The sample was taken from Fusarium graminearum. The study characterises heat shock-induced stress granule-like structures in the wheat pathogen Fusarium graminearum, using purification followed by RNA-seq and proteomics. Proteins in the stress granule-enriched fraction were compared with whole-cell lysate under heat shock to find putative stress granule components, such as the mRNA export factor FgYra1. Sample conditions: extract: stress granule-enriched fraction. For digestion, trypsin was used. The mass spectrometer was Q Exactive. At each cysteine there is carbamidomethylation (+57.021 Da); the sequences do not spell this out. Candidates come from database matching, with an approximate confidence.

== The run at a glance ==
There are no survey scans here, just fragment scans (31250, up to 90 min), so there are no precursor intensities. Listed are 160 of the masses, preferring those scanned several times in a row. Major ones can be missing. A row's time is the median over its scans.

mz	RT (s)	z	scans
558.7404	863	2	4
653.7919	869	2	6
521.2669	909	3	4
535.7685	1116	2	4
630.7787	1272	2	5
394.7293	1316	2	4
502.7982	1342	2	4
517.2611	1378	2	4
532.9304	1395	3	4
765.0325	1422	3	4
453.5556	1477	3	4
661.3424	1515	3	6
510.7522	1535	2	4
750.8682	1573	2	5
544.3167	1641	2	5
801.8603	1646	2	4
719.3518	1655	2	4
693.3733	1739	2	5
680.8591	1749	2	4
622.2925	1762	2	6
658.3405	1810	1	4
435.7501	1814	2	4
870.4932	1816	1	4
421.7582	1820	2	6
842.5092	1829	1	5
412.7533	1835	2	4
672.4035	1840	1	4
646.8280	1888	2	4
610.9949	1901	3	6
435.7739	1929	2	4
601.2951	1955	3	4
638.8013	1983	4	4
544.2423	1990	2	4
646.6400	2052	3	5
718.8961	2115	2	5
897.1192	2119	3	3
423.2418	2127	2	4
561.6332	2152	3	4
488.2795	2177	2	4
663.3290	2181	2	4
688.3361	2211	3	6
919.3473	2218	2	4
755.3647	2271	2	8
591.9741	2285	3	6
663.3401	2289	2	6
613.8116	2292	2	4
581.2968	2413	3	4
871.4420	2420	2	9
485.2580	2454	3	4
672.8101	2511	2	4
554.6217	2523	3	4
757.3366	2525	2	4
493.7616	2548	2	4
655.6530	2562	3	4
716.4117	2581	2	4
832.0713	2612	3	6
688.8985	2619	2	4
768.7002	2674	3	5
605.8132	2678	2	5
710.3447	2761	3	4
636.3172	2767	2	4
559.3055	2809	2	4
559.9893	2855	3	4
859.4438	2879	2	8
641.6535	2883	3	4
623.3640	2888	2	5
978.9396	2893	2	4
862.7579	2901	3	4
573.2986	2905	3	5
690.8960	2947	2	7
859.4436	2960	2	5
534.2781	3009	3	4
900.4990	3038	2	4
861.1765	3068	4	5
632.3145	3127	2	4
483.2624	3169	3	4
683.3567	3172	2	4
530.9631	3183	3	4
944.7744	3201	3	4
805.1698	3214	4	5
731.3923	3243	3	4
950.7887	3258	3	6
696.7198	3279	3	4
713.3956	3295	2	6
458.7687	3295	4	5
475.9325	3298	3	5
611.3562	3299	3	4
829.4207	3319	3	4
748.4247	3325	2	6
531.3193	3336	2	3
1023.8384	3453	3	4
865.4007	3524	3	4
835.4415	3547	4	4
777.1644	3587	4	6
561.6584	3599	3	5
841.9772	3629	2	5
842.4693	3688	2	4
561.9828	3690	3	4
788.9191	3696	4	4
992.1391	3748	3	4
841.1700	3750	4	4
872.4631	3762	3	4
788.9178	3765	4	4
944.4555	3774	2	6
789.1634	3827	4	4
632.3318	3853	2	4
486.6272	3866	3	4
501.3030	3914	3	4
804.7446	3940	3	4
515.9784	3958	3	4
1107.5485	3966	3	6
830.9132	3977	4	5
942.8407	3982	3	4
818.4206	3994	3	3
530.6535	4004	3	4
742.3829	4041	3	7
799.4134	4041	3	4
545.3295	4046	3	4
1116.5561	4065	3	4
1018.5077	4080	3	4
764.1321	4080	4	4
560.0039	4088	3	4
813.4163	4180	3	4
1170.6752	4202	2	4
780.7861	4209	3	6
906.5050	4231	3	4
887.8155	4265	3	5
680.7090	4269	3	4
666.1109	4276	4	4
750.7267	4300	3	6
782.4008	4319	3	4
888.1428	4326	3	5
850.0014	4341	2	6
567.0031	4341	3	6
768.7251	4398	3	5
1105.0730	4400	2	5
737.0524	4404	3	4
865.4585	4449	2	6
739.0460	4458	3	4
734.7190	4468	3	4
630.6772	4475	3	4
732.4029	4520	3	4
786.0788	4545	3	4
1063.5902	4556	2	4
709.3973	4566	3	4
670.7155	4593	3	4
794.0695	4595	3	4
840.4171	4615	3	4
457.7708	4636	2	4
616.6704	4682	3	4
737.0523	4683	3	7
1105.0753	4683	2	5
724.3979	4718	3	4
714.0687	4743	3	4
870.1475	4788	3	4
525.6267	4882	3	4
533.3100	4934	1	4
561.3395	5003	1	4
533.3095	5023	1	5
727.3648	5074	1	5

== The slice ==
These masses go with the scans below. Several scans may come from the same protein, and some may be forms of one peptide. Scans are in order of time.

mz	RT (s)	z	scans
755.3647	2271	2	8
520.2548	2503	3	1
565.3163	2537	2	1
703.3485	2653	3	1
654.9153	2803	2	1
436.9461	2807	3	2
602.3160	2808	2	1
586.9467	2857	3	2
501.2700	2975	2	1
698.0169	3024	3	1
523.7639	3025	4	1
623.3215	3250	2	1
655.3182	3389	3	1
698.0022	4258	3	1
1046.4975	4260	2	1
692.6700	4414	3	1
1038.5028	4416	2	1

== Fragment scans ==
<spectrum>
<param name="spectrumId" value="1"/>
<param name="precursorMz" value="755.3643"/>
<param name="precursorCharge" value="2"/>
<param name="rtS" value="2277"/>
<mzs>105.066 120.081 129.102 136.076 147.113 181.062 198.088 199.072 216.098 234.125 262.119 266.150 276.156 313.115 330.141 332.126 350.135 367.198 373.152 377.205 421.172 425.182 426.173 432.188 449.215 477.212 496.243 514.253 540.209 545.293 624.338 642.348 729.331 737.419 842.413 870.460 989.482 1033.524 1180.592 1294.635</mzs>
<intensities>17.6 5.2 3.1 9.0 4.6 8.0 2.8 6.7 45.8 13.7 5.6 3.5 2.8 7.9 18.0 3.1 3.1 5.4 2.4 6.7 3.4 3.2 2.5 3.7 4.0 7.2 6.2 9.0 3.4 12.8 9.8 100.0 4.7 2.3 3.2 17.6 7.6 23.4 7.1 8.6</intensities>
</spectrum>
Leading candidate: SQNFYDLPPATEK
ID confidence: confident
From: Chromosome 4, complete genome (FG07957.1, I1S8S9, Gibberella zeae)
Explained peaks: 120.081 [imm(F)] | 129.102 [y1-H2O] | 136.076 [imm(Y)] | 147.113 [y1] | 198.088 [b2-H2O] | 199.072 [b2-NH3] | 216.098 [b2] | 234.125 [int(NF-CO)] | 262.119 [int(NF)] | 266.150 [int(PPA)] | 276.156 [y2] | 313.115 [b3-NH3] | 330.141 [b3] | 367.198 [int(PPAT)] | 377.205 [y3] | 425.182 [int(NFY)] | 449.215 [a4] | 477.212 [b4] | 496.243 [int(PPATE)] | 540.209 [int(NFYD)] | 545.293 [y5] | 624.338 [y6-H2O] | 642.348 [y6] | 737.419 [y7-H2O] | 870.460 [y8] | 1033.524 [y9] | 1180.592 [y10] | 1294.635 [y11]

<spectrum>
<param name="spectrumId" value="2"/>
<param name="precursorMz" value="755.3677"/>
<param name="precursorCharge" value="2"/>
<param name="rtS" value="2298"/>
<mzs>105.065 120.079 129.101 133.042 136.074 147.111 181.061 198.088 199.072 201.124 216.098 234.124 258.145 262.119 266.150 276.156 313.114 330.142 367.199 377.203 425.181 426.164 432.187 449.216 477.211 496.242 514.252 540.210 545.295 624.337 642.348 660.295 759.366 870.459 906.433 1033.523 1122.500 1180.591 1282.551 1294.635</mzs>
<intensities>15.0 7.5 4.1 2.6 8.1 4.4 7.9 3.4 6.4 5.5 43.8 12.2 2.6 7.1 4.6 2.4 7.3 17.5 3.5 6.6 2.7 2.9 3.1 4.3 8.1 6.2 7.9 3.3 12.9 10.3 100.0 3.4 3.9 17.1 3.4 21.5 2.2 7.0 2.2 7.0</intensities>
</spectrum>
The same precursor as scan 1 and at about the same time. Shared peaks include that scan's y2, y3, y5, y6, y8, y9, y10 and y11.
Leading candidate: SQNFYDLPPATEK
ID confidence: confident
From: Chromosome 4, complete genome (FG07957.1, I1S8S9, Gibberella zeae)
Explained peaks: 120.079 [imm(F)] | 136.074 [imm(Y)] | 147.111 [y1] | 198.088 [b2-H2O] | 199.072 [b2-NH3] | 216.098 [b2] | 234.124 [int(NF-CO)] | 258.145 [y2-H2O] | 262.119 [int(NF)] | 266.150 [int(PPA)] | 276.156 [y2] | 313.114 [b3-NH3] | 330.142 [b3] | 367.199 [int(PPAT)] | 377.203 [y3] | 425.181 [int(NFY)] | 426.164 [int(FYD)] | 449.216 [a4] | 477.211 [b4] | 496.242 [int(PPATE)] | 540.210 [int(NFYD)] | 545.295 [y5] | 624.337 [y6-H2O] | 642.348 [y6] | 870.459 [y8] | 1033.523 [y9] | 1180.591 [y10] | 1294.635 [y11]

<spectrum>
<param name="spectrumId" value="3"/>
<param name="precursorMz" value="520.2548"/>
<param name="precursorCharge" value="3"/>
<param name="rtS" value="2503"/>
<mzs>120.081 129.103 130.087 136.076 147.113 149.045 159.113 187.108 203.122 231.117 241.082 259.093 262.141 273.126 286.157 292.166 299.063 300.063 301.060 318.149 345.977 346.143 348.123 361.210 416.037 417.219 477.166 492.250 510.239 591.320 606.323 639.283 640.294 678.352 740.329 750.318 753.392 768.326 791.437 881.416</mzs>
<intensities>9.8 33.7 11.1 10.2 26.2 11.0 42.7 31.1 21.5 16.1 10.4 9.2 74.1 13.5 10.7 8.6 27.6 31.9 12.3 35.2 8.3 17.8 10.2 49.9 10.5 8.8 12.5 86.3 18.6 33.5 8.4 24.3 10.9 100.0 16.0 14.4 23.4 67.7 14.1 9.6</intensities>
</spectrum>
Leading candidate: KYSMEEISVMVDK
ID confidence: confident
From: Chromosome 4, complete genome (FG07957.1, I1S8S9, Gibberella zeae)
Explained peaks: 129.103 [y1-H2O] | 130.087 [y1-NH3] | 136.076 [imm(Y)] | 147.113 [y1] | 159.113 [int(SV-CO)] | 187.108 [int(SV)] | 203.122 [int(VM-CO)] | 231.117 [int(VM)] | 241.082 [int(EE-H2O)] | 259.093 [int(EE)] | 262.141 [y2] | 292.166 [b2] | 318.149 [int(SVM)] | 346.143 [int(MVD)] | 348.123 [int(SME)] | 361.210 [y3] | 417.219 [int(SVMV)] | 477.166 [int(SMEE)] | 492.250 [y4] | 510.239 [b4] | 591.320 [y5] | 639.283 [b5] | 678.352 [y6] | 740.329 [a6] | 750.318 [b6-H2O] | 768.326 [b6] | 791.437 [y7] | 881.416 [b7]

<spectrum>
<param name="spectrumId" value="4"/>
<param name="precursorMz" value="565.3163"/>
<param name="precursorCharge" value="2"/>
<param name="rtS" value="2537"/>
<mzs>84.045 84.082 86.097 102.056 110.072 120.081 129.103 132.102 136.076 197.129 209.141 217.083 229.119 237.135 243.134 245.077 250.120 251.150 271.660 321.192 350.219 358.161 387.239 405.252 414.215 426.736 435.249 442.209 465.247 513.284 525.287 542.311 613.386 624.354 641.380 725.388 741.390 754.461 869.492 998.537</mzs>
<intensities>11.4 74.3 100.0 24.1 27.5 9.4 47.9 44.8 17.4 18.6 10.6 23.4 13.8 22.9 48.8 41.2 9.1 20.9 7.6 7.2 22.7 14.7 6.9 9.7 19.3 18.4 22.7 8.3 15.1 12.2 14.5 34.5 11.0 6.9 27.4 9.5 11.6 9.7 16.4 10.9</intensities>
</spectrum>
Leading candidate: KYIHVLDEL
ID confidence: confident
From: Chromosome 4, complete genome (FG07957.1, I1S8S9, Gibberella zeae)
Explained peaks: 84.045 [imm(E-H2O)] | 84.082 [imm(K-NH3)] | 86.097 [imm(L/I)] | 102.056 [imm(E)] | 110.072 [imm(H)] | 132.102 [y1] | 136.076 [imm(Y)] | 209.141 [int(HV-CO)] | 217.083 [int(DE-CO)] | 229.119 [int(LD)] | 237.135 [int(HV)] | 243.134 [y2-H2O] | 245.077 [int(DE)] | 251.150 [int(IH)] | 271.660 [b4++] | 321.192 [b5++] | 350.219 [int(IHV)] | 358.161 [y3-H2O] | 387.239 [b3-H2O] | 405.252 [b3] | 414.215 [int(YIH)] | 426.736 [b7-NH3++] | 435.249 [b7++] | 465.247 [int(HVLD)] | 513.284 [int(YIHV)] | 525.287 [b4-NH3] | 542.311 [b4] | 613.386 [a5] | 624.354 [b5-NH3] | 641.380 [b5] | 725.388 [y6] | 754.461 [b6] | 869.492 [b7] | 998.537 [b8]

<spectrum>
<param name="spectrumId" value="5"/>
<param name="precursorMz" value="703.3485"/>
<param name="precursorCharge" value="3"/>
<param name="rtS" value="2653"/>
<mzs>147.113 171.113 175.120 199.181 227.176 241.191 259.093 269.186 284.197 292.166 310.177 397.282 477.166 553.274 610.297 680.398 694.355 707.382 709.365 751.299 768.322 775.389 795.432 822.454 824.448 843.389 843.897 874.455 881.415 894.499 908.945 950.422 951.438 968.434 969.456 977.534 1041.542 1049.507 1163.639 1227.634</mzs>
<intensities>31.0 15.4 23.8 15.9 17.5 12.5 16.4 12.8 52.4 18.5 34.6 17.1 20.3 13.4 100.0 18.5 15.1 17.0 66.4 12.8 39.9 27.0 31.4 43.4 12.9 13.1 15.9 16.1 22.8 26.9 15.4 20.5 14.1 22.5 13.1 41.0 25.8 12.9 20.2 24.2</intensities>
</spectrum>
Compared with scan 3, the neutral mass is about 549.28 Da heavier. The peaks in common include scan 3's b2, b6, b7 and y1. Moved by the same mass: that scan's y4 to 1041.542 (y8 here), y6 to 1227.634 (y10 here).
Leading candidate: KYSMEEISVM[Oxidation]VDKEIYK
ID confidence: confident
From: Chromosome 4, complete genome (FG07957.1, I1S8S9, Gibberella zeae)
Explained peaks: 147.113 [y1] | 292.166 [b2] | 310.177 [y2] | 477.166 [int(SMEE)] | 680.398 [y5] | 751.299 [b6-NH3] | 768.322 [b6] | 795.432 [y6] | 843.389 [b14++] | 843.897 [b14++ iso1] | 881.415 [b7] | 894.499 [y7] | 908.945 [y15++] | 950.422 [b8-H2O] | 968.434 [b8] | 977.534 [y8-CH4SO] | 1041.542 [y8] | 1049.507 [b9-H2O] | 1163.639 [y10-CH4SO] | 1227.634 [y10]

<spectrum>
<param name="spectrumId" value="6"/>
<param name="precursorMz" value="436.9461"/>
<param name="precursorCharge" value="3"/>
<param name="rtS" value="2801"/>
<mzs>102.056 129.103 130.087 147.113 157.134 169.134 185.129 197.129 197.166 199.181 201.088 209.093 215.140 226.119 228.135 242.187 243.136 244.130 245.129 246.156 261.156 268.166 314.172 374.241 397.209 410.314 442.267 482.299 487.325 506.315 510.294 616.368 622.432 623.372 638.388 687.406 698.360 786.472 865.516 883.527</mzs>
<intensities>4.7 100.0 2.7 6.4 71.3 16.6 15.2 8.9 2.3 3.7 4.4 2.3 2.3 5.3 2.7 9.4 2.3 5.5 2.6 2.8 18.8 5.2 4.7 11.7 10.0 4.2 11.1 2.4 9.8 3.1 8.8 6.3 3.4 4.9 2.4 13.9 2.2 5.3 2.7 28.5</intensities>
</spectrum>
Leading candidate: AILKPVAELLNK
ID confidence: confident
From: Chromosome 4, complete genome (FG07957.1, I1S8S9, Gibberella zeae)
Explained peaks: 102.056 [imm(E)] | 129.103 [y1-H2O] | 130.087 [y1-NH3] | 147.113 [y1] | 157.134 [a2] | 169.134 [int(PV-CO)] | 185.129 [b2] | 197.129 [int(PV)] | 201.088 [int(AE)] | 215.140 [int(EL-CO)] | 228.135 [int(LN)] | 242.187 [int(LK)] | 243.136 [int(EL)] | 244.130 [y2-NH3] | 261.156 [y2] | 268.166 [int(PVA)] | 314.172 [int(AEL)] | 374.241 [y3] | 397.209 [int(PVAE)] | 442.267 [y8++] | 487.325 [y4] | 506.315 [y9++] | 510.294 [int(PVAEL)] | 616.368 [y5] | 622.432 [b6] | 687.406 [y6] | 786.472 [y7] | 865.516 [y8-H2O] | 883.527 [y8]

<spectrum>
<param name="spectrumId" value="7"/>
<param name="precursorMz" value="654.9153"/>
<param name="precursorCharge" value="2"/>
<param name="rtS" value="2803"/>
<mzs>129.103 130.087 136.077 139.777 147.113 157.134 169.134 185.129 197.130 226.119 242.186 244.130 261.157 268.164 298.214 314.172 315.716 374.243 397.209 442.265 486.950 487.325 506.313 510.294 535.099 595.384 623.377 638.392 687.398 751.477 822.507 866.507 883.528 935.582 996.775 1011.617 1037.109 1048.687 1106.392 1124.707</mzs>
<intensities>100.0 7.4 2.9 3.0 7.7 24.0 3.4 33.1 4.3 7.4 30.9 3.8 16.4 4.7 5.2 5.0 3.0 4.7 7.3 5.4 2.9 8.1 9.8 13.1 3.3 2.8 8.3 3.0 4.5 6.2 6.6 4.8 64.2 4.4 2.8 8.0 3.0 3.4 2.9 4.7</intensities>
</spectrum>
Same neutral mass as scan 6, in a different charge state and at about the same time. Shared peaks include that scan's y1, y2, y3, y4, y6, y8, y8++ and y9++.
Leading candidate: AILKPVAELLNK
ID confidence: confident
From: Chromosome 4, complete genome (FG07957.1, I1S8S9, Gibberella zeae)
Explained peaks: 129.103 [y1-H2O] | 130.087 [y1-NH3] | 147.113 [y1] | 157.134 [a2] | 169.134 [int(PV-CO)] | 185.129 [b2] | 197.130 [int(PV)] | 242.186 [int(LK)] | 244.130 [y2-NH3] | 261.157 [y2] | 268.164 [int(PVA)] | 298.214 [b3] | 314.172 [int(AEL)] | 374.243 [y3] | 397.209 [int(PVAE)] | 442.265 [y8++] | 487.325 [y4] | 506.313 [y9++] | 510.294 [int(PVAEL)] | 623.377 [int(PVAELL)] | 687.398 [y6] | 822.507 [b8] | 866.507 [y8-NH3] | 883.528 [y8] | 935.582 [b9] | 1011.617 [y9] | 1048.687 [b10] | 1124.707 [y10]

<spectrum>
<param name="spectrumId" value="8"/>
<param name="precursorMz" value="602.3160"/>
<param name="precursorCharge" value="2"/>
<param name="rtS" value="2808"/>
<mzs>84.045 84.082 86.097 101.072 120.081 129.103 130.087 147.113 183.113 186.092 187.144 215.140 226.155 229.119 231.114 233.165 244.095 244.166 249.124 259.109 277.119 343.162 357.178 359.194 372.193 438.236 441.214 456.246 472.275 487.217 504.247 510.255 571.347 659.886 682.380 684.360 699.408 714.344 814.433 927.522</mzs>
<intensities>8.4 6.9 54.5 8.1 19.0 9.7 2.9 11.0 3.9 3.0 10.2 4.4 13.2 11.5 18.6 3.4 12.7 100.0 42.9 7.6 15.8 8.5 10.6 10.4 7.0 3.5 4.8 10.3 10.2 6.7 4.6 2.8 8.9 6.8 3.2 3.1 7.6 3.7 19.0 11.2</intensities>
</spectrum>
Leading candidate: EFLDQVIDPK
ID confidence: confident
From: Chromosome 4, complete genome (FG07957.1, I1S8S9, Gibberella zeae)
Explained peaks: 84.045 [imm(E-H2O)] | 84.082 [imm(K-NH3)] | 86.097 [imm(L/I)] | 101.072 [imm(Q)] | 120.081 [imm(F)] | 129.103 [y1-H2O] | 130.087 [y1-NH3] | 147.113 [y1] | 226.155 [y2-H2O] | 229.119 [int(LD)] | 244.095 [int(DQ)] | 244.166 [y2] | 249.124 [a2] | 259.109 [b2-H2O] | 277.119 [b2] | 343.162 [int(DQV)] | 357.178 [int(LDQ)] | 359.194 [y3] | 372.193 [b3-H2O] | 456.246 [int(LDQV)] | 472.275 [y4] | 487.217 [b4-H2O] | 504.247 [int(FLDQ)] | 571.347 [y5] | 682.380 [y6-NH3] | 699.408 [y6] | 714.344 [b6-H2O] | 814.433 [y7] | 927.522 [y8]

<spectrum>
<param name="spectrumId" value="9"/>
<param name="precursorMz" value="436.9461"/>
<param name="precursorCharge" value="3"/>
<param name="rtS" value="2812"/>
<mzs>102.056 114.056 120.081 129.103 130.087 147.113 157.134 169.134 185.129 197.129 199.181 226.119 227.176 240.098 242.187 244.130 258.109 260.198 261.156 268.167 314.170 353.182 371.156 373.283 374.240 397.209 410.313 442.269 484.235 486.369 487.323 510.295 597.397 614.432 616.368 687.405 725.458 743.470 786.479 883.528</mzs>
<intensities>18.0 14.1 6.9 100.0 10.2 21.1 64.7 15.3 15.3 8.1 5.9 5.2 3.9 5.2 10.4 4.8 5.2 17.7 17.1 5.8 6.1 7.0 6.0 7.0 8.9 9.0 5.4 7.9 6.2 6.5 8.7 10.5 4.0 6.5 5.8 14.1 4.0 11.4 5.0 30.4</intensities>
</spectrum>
Same precursor as scan 6 and at about the same time. The peaks in common include scan 6's y2, y3, y4, y5, y6, y7, y8 and y8++.
Leading candidate: AILKPVAELLNK
ID confidence: confident
From: Chromosome 4, complete genome (FG07957.1, I1S8S9, Gibberella zeae)
Explained peaks: 102.056 [imm(E)] | 129.103 [y1-H2O] | 130.087 [y1-NH3] | 147.113 [y1] | 157.134 [a2] | 169.134 [int(PV-CO)] | 185.129 [b2] | 197.129 [int(PV)] | 199.181 [int(IL-CO)] | 227.176 [int(IL)] | 242.187 [int(LK)] | 244.130 [y2-NH3] | 261.156 [y2] | 268.167 [int(PVA)] | 314.170 [int(AEL)] | 374.240 [y3] | 397.209 [int(PVAE)] | 442.269 [y8++] | 487.323 [y4] | 510.295 [int(PVAEL)] | 616.368 [y5] | 687.405 [y6] | 786.479 [y7] | 883.528 [y8]

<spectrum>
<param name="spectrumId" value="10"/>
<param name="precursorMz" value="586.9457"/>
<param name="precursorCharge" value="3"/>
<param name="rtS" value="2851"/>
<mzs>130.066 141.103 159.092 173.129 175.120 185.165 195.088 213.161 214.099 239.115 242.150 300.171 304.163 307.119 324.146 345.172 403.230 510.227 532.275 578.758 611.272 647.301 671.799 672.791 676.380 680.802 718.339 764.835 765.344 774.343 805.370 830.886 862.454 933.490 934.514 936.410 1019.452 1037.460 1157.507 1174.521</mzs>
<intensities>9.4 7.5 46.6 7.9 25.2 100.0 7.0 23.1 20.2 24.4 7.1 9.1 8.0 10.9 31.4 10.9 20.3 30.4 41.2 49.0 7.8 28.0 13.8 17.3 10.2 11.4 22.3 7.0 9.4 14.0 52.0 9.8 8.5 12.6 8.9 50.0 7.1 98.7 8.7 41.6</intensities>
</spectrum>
Leading candidate: VLWWHTMSADEVER
ID confidence: confident
From: Chromosome 4, complete genome (FG07957.1, I1S8S9, Gibberella zeae)
Explained peaks: 159.092 [imm(W)] | 175.120 [y1] | 185.165 [a2] | 213.161 [b2] | 239.115 [int(HT)] | 300.171 [int(LW)] | 304.163 [y2] | 324.146 [int(WH)] | 403.230 [y3] | 510.227 [y9-H2O++] | 532.275 [y4] | 578.758 [y10-H2O++] | 611.272 [int(WWHT)] | 647.301 [y5] | 671.799 [y11-H2O++] | 680.802 [y11++] | 718.339 [y6] | 764.835 [y12-H2O++] | 805.370 [y7] | 936.410 [y8] | 1019.452 [y9-H2O] | 1037.460 [y9] | 1174.521 [y10]

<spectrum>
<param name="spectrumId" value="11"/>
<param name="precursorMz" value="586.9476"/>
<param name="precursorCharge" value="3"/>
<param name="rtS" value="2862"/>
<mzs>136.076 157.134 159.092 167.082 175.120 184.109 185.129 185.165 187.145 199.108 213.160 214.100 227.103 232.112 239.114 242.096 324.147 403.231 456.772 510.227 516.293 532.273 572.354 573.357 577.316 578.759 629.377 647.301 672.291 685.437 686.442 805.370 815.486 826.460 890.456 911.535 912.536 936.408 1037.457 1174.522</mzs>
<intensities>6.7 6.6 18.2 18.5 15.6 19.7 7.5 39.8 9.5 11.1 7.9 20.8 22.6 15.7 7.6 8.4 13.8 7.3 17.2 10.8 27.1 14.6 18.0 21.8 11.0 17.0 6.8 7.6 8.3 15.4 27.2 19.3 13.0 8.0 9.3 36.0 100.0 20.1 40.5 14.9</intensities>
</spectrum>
Same precursor as scan 10 and at about the same time. Recurring here: that scan's y1, y3, y4, y5, y7, y8, y9 and y10.
Leading candidate: VLWWHTMSADEVER
ID confidence: confident
From: Chromosome 4, complete genome (FG07957.1, I1S8S9, Gibberella zeae)
Explained peaks: 159.092 [imm(W)] | 175.120 [y1] | 185.165 [a2] | 213.160 [b2] | 403.231 [y3] | 510.227 [y9-H2O++] | 532.273 [y4] | 578.759 [y10-H2O++] | 647.301 [y5] | 672.291 [y11-NH3++] | 805.370 [y7] | 936.408 [y8] | 1037.457 [y9] | 1174.522 [y10]

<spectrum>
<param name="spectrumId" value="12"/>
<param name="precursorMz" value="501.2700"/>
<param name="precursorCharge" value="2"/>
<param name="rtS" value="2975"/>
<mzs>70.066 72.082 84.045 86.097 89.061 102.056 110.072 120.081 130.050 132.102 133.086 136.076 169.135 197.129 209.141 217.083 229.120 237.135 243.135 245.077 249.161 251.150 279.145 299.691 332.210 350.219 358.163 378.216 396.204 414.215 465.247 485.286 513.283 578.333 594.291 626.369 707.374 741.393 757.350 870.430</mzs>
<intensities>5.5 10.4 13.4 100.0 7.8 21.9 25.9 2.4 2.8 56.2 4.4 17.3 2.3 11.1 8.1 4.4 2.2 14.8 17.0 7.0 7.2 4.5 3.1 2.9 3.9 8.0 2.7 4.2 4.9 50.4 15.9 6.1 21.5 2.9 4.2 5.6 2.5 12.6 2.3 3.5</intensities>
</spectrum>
Compared with scan 4, this peptide measures about 128.09 Da lighter. Shared peaks include that scan's y1. Shifted by that mass: scan 4's b4 to 414.215 (b3 here), b5 to 513.283 (b4 here), b6 to 626.369 (b5 here), b7 to 741.393 (b6 here), b8 to 870.430 (b7 here).
Leading candidate: YIHVLDEL
ID confidence: confident
From: Chromosome 4, complete genome (FG07957.1, I1S8S9, Gibberella zeae)
Explained peaks: 72.082 [imm(V)] | 84.045 [imm(E-H2O)] | 86.097 [imm(L/I)] | 102.056 [imm(E)] | 110.072 [imm(H)] | 132.102 [y1] | 136.076 [imm(Y)] | 209.141 [int(HV-CO)] | 217.083 [int(DE-CO)] | 229.120 [int(LD)] | 237.135 [int(HV)] | 243.135 [y2-H2O] | 245.077 [int(DE)] | 249.161 [a2] | 251.150 [int(IH)] | 350.219 [int(IHV)] | 358.163 [y3-H2O] | 396.204 [b3-H2O] | 414.215 [b3] | 465.247 [int(HVLD)] | 485.286 [a4] | 513.283 [b4] | 626.369 [b5] | 707.374 [y6-H2O] | 741.393 [b6] | 870.430 [b7]

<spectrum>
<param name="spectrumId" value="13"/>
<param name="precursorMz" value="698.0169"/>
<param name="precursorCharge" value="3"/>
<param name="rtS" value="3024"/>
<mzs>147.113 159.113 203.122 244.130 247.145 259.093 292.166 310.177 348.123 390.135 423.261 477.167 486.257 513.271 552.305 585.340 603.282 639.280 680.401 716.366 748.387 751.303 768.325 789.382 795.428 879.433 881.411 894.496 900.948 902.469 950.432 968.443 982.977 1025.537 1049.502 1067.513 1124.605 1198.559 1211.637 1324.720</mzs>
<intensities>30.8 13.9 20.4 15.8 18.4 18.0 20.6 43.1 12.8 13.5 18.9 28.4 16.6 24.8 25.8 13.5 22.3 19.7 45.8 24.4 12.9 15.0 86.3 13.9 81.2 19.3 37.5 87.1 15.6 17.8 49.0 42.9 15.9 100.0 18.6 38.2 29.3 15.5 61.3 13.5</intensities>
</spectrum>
Compared with scan 5, the neutral mass is about 15.99 Da lighter. Recurring here: that scan's b6, b7, b8, y1, y2, y5, y6 and y7. Moved by the same mass, divided by the ion's charge: that scan's y8 to 1025.537, y10 to 1211.637, y15++ to 900.948.
Leading candidate: KYSMEEISVMVDKEIYK
ID confidence: confident
From: Chromosome 4, complete genome (FG07957.1, I1S8S9, Gibberella zeae)
Explained peaks: 147.113 [y1] | 244.130 [int(DK)] | 259.093 [int(EE)] | 292.166 [b2] | 310.177 [y2] | 348.123 [int(SME)] | 390.135 [int(MEE)] | 423.261 [y3] | 477.167 [int(SMEE)] | 486.257 [int(DKEI)] | 513.271 [y8++] | 552.305 [y4] | 639.280 [b5] | 680.401 [y5] | 751.303 [b6-NH3] | 768.325 [b6] | 795.428 [y6] | 881.411 [b7] | 894.496 [y7] | 900.948 [y15++] | 950.432 [b8-H2O] | 968.443 [b8] | 1025.537 [y8] | 1049.502 [b9-H2O] | 1067.513 [b9] | 1124.605 [y9] | 1198.559 [b10] | 1211.637 [y10] | 1324.720 [y11]

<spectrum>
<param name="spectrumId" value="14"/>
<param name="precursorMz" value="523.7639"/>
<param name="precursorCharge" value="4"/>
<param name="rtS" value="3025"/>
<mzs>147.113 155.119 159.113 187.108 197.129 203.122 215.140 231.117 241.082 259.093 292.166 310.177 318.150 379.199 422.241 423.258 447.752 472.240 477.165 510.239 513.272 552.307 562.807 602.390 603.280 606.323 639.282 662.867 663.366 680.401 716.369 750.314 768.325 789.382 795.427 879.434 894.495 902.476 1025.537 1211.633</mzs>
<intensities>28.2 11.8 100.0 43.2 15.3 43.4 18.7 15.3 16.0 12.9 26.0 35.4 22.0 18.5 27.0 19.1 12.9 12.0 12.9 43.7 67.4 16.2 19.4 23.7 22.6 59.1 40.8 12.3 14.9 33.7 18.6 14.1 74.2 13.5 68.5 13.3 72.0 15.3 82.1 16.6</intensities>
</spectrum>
The same neutral mass as scan 13, in a different charge state and at about the same time. Shared peaks include that scan's y3, y4, y5, y6, y7, y8, y8++ and y10.
Leading candidate: KYSMEEISVMVDKEIYK
ID confidence: confident
From: Chromosome 4, complete genome (FG07957.1, I1S8S9, Gibberella zeae)
Explained peaks: 147.113 [y1] | 159.113 [int(SV-CO)] | 187.108 [int(SV)] | 203.122 [int(VM-CO)] | 231.117 [int(VM)] | 241.082 [int(EE-H2O)] | 259.093 [int(EE)] | 292.166 [b2] | 310.177 [y2] | 318.150 [int(SVM)] | 379.199 [b3] | 423.258 [y3] | 447.752 [y7++] | 472.240 [int(VDKE)] | 477.165 [int(SMEE)] | 510.239 [b4] | 513.272 [y8++] | 552.307 [y4] | 562.807 [y9++] | 606.323 [y10++] | 639.282 [b5] | 662.867 [y11++] | 663.366 [y11++ iso1] | 680.401 [y5] | 750.314 [b6-H2O] | 768.325 [b6] | 795.427 [y6] | 894.495 [y7] | 1025.537 [y8] | 1211.633 [y10]

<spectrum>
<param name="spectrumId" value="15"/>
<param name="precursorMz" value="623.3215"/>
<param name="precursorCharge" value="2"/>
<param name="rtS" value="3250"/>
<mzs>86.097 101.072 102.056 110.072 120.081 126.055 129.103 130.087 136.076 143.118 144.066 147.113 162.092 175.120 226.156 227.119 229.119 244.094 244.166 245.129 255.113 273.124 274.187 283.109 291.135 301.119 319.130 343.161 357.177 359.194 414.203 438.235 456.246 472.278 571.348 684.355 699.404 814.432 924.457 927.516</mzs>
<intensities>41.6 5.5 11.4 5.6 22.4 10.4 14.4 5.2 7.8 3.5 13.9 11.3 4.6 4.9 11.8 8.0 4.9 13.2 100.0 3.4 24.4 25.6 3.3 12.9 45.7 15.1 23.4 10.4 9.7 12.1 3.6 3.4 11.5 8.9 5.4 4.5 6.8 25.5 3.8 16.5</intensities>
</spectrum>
Against scan 8, the neutral mass is about 42.01 Da heavier. Recurring here: that scan's y1, y2, y3, y4, y5, y6, y7 and y8. Moved by the same mass: that scan's b2 to 319.130.
Leading candidate: [Acetyl]-EFLDQVIDPK
ID confidence: leaning
From: Chromosome 4, complete genome (FG07957.1, I1S8S9, Gibberella zeae), if the peptide is right
Explained peaks: 86.097 [imm(L/I)] | 101.072 [imm(Q)] | 102.056 [imm(E)] | 120.081 [imm(F)] | 129.103 [y1-H2O] | 130.087 [y1-NH3] | 144.066 [a1] | 147.113 [y1] | 226.156 [y2-H2O] | 229.119 [int(LD)] | 244.094 [int(DQ)] | 244.166 [y2] | 291.135 [a2] | 301.119 [b2-H2O] | 319.130 [b2] | 343.161 [int(DQV)] | 357.177 [int(LDQ)] | 359.194 [y3] | 414.203 [b3-H2O] | 456.246 [int(LDQV)] | 472.278 [y4] | 571.348 [y5] | 699.404 [y6] | 814.432 [y7] | 927.516 [y8]

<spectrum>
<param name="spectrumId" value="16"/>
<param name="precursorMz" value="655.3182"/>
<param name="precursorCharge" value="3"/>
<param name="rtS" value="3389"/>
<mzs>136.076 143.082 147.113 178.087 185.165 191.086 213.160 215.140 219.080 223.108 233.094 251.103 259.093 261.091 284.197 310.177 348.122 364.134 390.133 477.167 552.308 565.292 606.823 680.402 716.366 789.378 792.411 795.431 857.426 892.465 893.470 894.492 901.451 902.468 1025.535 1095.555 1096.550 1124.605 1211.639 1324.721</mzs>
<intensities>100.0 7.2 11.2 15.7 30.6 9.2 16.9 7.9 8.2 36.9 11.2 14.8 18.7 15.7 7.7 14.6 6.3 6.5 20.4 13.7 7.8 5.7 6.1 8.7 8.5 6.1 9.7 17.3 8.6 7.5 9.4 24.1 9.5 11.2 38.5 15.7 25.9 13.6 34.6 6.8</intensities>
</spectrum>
Compared with scan 14, this peptide measures about 128.09 Da lighter. Recurring here: that scan's y1, y2, y4, y5, y6, y7, y8 and y10. Shifted by that mass: that scan's b3 to 251.103 (b2 here).
Leading candidate: YSMEEISVMVDKEIYK
ID confidence: confident
From: Chromosome 4, complete genome (FG07957.1, I1S8S9, Gibberella zeae)
Explained peaks: 136.076 [imm(Y)] | 147.113 [y1] | 191.086 [int(SM-CO)] | 219.080 [int(SM)] | 223.108 [a2] | 233.094 [b2-H2O] | 251.103 [b2] | 259.093 [int(EE)] | 261.091 [int(ME)] | 310.177 [y2] | 348.122 [int(SME)] | 364.134 [b3-H2O] | 390.133 [int(MEE)] | 477.167 [int(SMEE)] | 552.308 [y4] | 680.402 [y5] | 795.431 [y6] | 857.426 [y14++] | 894.492 [y7] | 1025.535 [y8] | 1124.605 [y9] | 1211.639 [y10] | 1324.721 [y11]

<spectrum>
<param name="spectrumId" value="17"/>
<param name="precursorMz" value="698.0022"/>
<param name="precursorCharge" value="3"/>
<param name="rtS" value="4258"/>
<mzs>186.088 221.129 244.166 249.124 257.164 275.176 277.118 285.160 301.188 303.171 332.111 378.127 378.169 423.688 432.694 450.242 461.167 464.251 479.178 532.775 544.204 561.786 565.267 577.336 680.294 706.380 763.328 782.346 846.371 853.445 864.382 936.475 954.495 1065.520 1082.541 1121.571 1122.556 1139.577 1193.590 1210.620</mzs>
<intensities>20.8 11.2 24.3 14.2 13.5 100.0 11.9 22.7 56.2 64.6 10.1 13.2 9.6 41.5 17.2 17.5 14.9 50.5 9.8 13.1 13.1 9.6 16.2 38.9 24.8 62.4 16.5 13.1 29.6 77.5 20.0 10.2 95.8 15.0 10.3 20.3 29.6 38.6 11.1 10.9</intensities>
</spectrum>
Leading candidate: [Acetyl]-IFFDDTTAGQTFELYGPK
ID confidence: fairly confident
From: Chromosome 4, complete genome (FG07957.1, I1S8S9, Gibberella zeae)
Explained peaks: 186.088 [int(GQ)] | 221.129 [int(TF-CO)] | 244.166 [y2] | 249.124 [int(TF)] | 275.176 [a2] | 277.118 [int(FE)] | 285.160 [b2-H2O] | 301.188 [y3] | 303.171 [b2] | 332.111 [int(DDT)] | 378.169 [int(TFE)] | 450.242 [b3] | 464.251 [y4] | 479.178 [int(FDDT)] | 532.775 [y9-H2O++] | 565.267 [b4] | 577.336 [y5] | 680.294 [b5] | 706.380 [y6] | 763.328 [b6-H2O] | 853.445 [y7] | 864.382 [b7-H2O] | 954.495 [y8] | 1065.520 [y9-NH3] | 1121.571 [y10-H2O] | 1122.556 [y10-NH3] | 1139.577 [y10] | 1193.590 [y11-NH3] | 1210.620 [y11]

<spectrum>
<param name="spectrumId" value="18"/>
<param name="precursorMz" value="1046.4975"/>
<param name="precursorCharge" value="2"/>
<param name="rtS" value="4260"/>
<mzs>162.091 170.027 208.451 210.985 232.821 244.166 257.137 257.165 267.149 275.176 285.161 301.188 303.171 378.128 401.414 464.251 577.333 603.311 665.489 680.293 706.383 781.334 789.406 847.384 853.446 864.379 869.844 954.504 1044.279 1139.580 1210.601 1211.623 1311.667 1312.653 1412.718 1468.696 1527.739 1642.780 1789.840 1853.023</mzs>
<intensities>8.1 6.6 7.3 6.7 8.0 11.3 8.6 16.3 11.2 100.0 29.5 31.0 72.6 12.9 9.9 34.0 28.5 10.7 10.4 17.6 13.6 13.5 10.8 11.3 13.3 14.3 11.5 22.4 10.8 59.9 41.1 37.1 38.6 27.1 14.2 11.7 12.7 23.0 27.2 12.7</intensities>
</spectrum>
Same neutral mass as scan 17, at another charge and at about the same time. Shared peaks include scan 17's y3, y4, y5, y6, y7, y8, y10 and y11.
Leading candidate: [Acetyl]-IFFDDTTAGQTFELYGPK
ID confidence: leaning
From: Chromosome 4, complete genome (FG07957.1, I1S8S9, Gibberella zeae), if the peptide is right
Explained peaks: 244.166 [y2] | 275.176 [a2] | 285.161 [b2-H2O] | 301.188 [y3] | 303.171 [b2] | 378.128 [int(FDD)] | 464.251 [y4] | 577.333 [y5] | 680.293 [b5] | 706.383 [y6] | 781.334 [b6] | 853.446 [y7] | 864.379 [b7-H2O] | 954.504 [y8] | 1139.580 [y10] | 1210.601 [y11] | 1311.667 [y12] | 1412.718 [y13] | 1527.739 [y14] | 1642.780 [y15] | 1789.840 [y16]

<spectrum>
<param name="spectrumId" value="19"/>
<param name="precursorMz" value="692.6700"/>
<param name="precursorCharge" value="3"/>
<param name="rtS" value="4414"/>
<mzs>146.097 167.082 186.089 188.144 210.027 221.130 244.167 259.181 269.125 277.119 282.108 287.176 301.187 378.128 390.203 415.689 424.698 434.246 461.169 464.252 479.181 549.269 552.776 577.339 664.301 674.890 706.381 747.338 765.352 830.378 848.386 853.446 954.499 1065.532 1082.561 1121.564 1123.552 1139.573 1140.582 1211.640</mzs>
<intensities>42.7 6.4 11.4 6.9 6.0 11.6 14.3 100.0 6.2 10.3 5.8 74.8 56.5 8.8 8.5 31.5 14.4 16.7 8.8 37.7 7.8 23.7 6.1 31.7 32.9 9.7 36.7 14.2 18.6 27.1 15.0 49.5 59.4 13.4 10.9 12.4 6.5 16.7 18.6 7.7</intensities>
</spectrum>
Compared with scan 17, this peptide measures about 16.00 Da lighter. Recurring here: that scan's y2, y3, y4, y5, y6, y7, y8 and y10. Shifted by that mass: that scan's b2 to 287.176, b3 to 434.246, b4 to 549.269, b5 to 664.301.
Leading candidate: [Delta:H(2)C(2)]-IFFDDTTAGQTFELYGPK
ID confidence: fairly confident
From: Chromosome 4, complete genome (FG07957.1, I1S8S9, Gibberella zeae)
Explained peaks: 186.089 [int(GQ)] | 244.167 [y2] | 259.181 [a2] | 277.119 [int(FE)] | 287.176 [b2] | 301.187 [y3] | 378.128 [int(FDD)] | 390.203 [int(FEL)] | 434.246 [b3] | 464.252 [y4] | 479.181 [int(FDDT)] | 549.269 [b4] | 577.339 [y5] | 664.301 [b5] | 706.381 [y6] | 747.338 [b6-H2O] | 765.352 [b6] | 848.386 [b7-H2O] | 853.446 [y7] | 954.499 [y8] | 1065.532 [y9-NH3] | 1082.561 [y9] | 1121.564 [y10-H2O] | 1139.573 [y10] | 1140.582 [y10 iso1]

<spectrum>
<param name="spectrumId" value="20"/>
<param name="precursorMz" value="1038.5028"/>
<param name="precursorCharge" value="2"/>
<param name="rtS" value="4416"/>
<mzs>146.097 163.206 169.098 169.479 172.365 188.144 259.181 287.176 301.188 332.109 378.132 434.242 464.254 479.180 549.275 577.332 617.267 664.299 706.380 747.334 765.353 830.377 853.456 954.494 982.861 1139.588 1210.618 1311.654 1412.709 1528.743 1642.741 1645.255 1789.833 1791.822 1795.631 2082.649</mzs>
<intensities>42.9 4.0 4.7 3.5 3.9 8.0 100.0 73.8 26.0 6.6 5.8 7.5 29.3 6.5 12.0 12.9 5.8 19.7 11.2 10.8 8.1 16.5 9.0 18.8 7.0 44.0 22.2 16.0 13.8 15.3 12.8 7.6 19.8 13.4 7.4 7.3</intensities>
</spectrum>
Same neutral mass as scan 19, in a different charge state and at about the same time. Recurring here: scan 19's b6, y3, y4, y5, y6, y7, y8 and y10.
Leading candidate: [Delta:H(2)C(2)]-IFFDDTTAGQTFELYGPK
ID confidence: fairly confident
From: Chromosome 4, complete genome (FG07957.1, I1S8S9, Gibberella zeae)
Explained peaks: 259.181 [a2] | 287.176 [b2] | 301.188 [y3] | 332.109 [int(DDT)] | 378.132 [int(FDD)] | 434.242 [b3] | 464.254 [y4] | 479.180 [int(FDDT)] | 549.275 [b4] | 577.332 [y5] | 664.299 [b5] | 706.380 [y6] | 747.334 [b6-H2O] | 765.353 [b6] | 853.456 [y7] | 954.494 [y8] | 1139.588 [y10] | 1210.618 [y11] | 1311.654 [y12] | 1412.709 [y13] | 1642.741 [y15] | 1789.833 [y16]

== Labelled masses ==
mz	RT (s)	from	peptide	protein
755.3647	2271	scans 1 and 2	SQNFYDLPPATEK	Chromosome 4, complete genome (I1S8S9)
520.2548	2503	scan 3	KYSMEEISVMVDK	Chromosome 4, complete genome (I1S8S9)
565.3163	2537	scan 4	KYIHVLDEL	Chromosome 4, complete genome (I1S8S9)
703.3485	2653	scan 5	KYSMEEISVM[Oxidation]VDKEIYK	Chromosome 4, complete genome (I1S8S9)
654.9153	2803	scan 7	AILKPVAELLNK	Chromosome 4, complete genome (I1S8S9)
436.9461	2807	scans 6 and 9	AILKPVAELLNK	Chromosome 4, complete genome (I1S8S9)
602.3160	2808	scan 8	EFLDQVIDPK	Chromosome 4, complete genome (I1S8S9)
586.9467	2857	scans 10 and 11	VLWWHTMSADEVER	Chromosome 4, complete genome (I1S8S9)
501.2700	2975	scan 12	YIHVLDEL	Chromosome 4, complete genome (I1S8S9)
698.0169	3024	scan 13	KYSMEEISVMVDKEIYK	Chromosome 4, complete genome (I1S8S9)
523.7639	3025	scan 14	KYSMEEISVMVDKEIYK	Chromosome 4, complete genome (I1S8S9)
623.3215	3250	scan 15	[Acetyl]-EFLDQVIDPK (uncertain)	Chromosome 4, complete genome (I1S8S9), if the peptide is right
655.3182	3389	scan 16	YSMEEISVMVDKEIYK	Chromosome 4, complete genome (I1S8S9)
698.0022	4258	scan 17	[Acetyl]-IFFDDTTAGQTFELYGPK	Chromosome 4, complete genome (I1S8S9)
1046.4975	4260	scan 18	[Acetyl]-IFFDDTTAGQTFELYGPK (uncertain)	Chromosome 4, complete genome (I1S8S9), if the peptide is right
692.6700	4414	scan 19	[Delta:H(2)C(2)]-IFFDDTTAGQTFELYGPK	Chromosome 4, complete genome (I1S8S9)
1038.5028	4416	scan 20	[Delta:H(2)C(2)]-IFFDDTTAGQTFELYGPK	Chromosome 4, complete genome (I1S8S9)

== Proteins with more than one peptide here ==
- Scans 1, 2, 3, 4, 5, 6, 7, 8, 9, 10, 11, 12, 13, 14, 16, 17, 19 and 20: 10 peptides of Chromosome 4, complete genome (FG07957.1, I1S8S9, Gibberella zeae). These scans cover residues 242-276, 286-321, 348-360 and 367-375 of its 375 residues. Scans 15 and 18 may belong here too.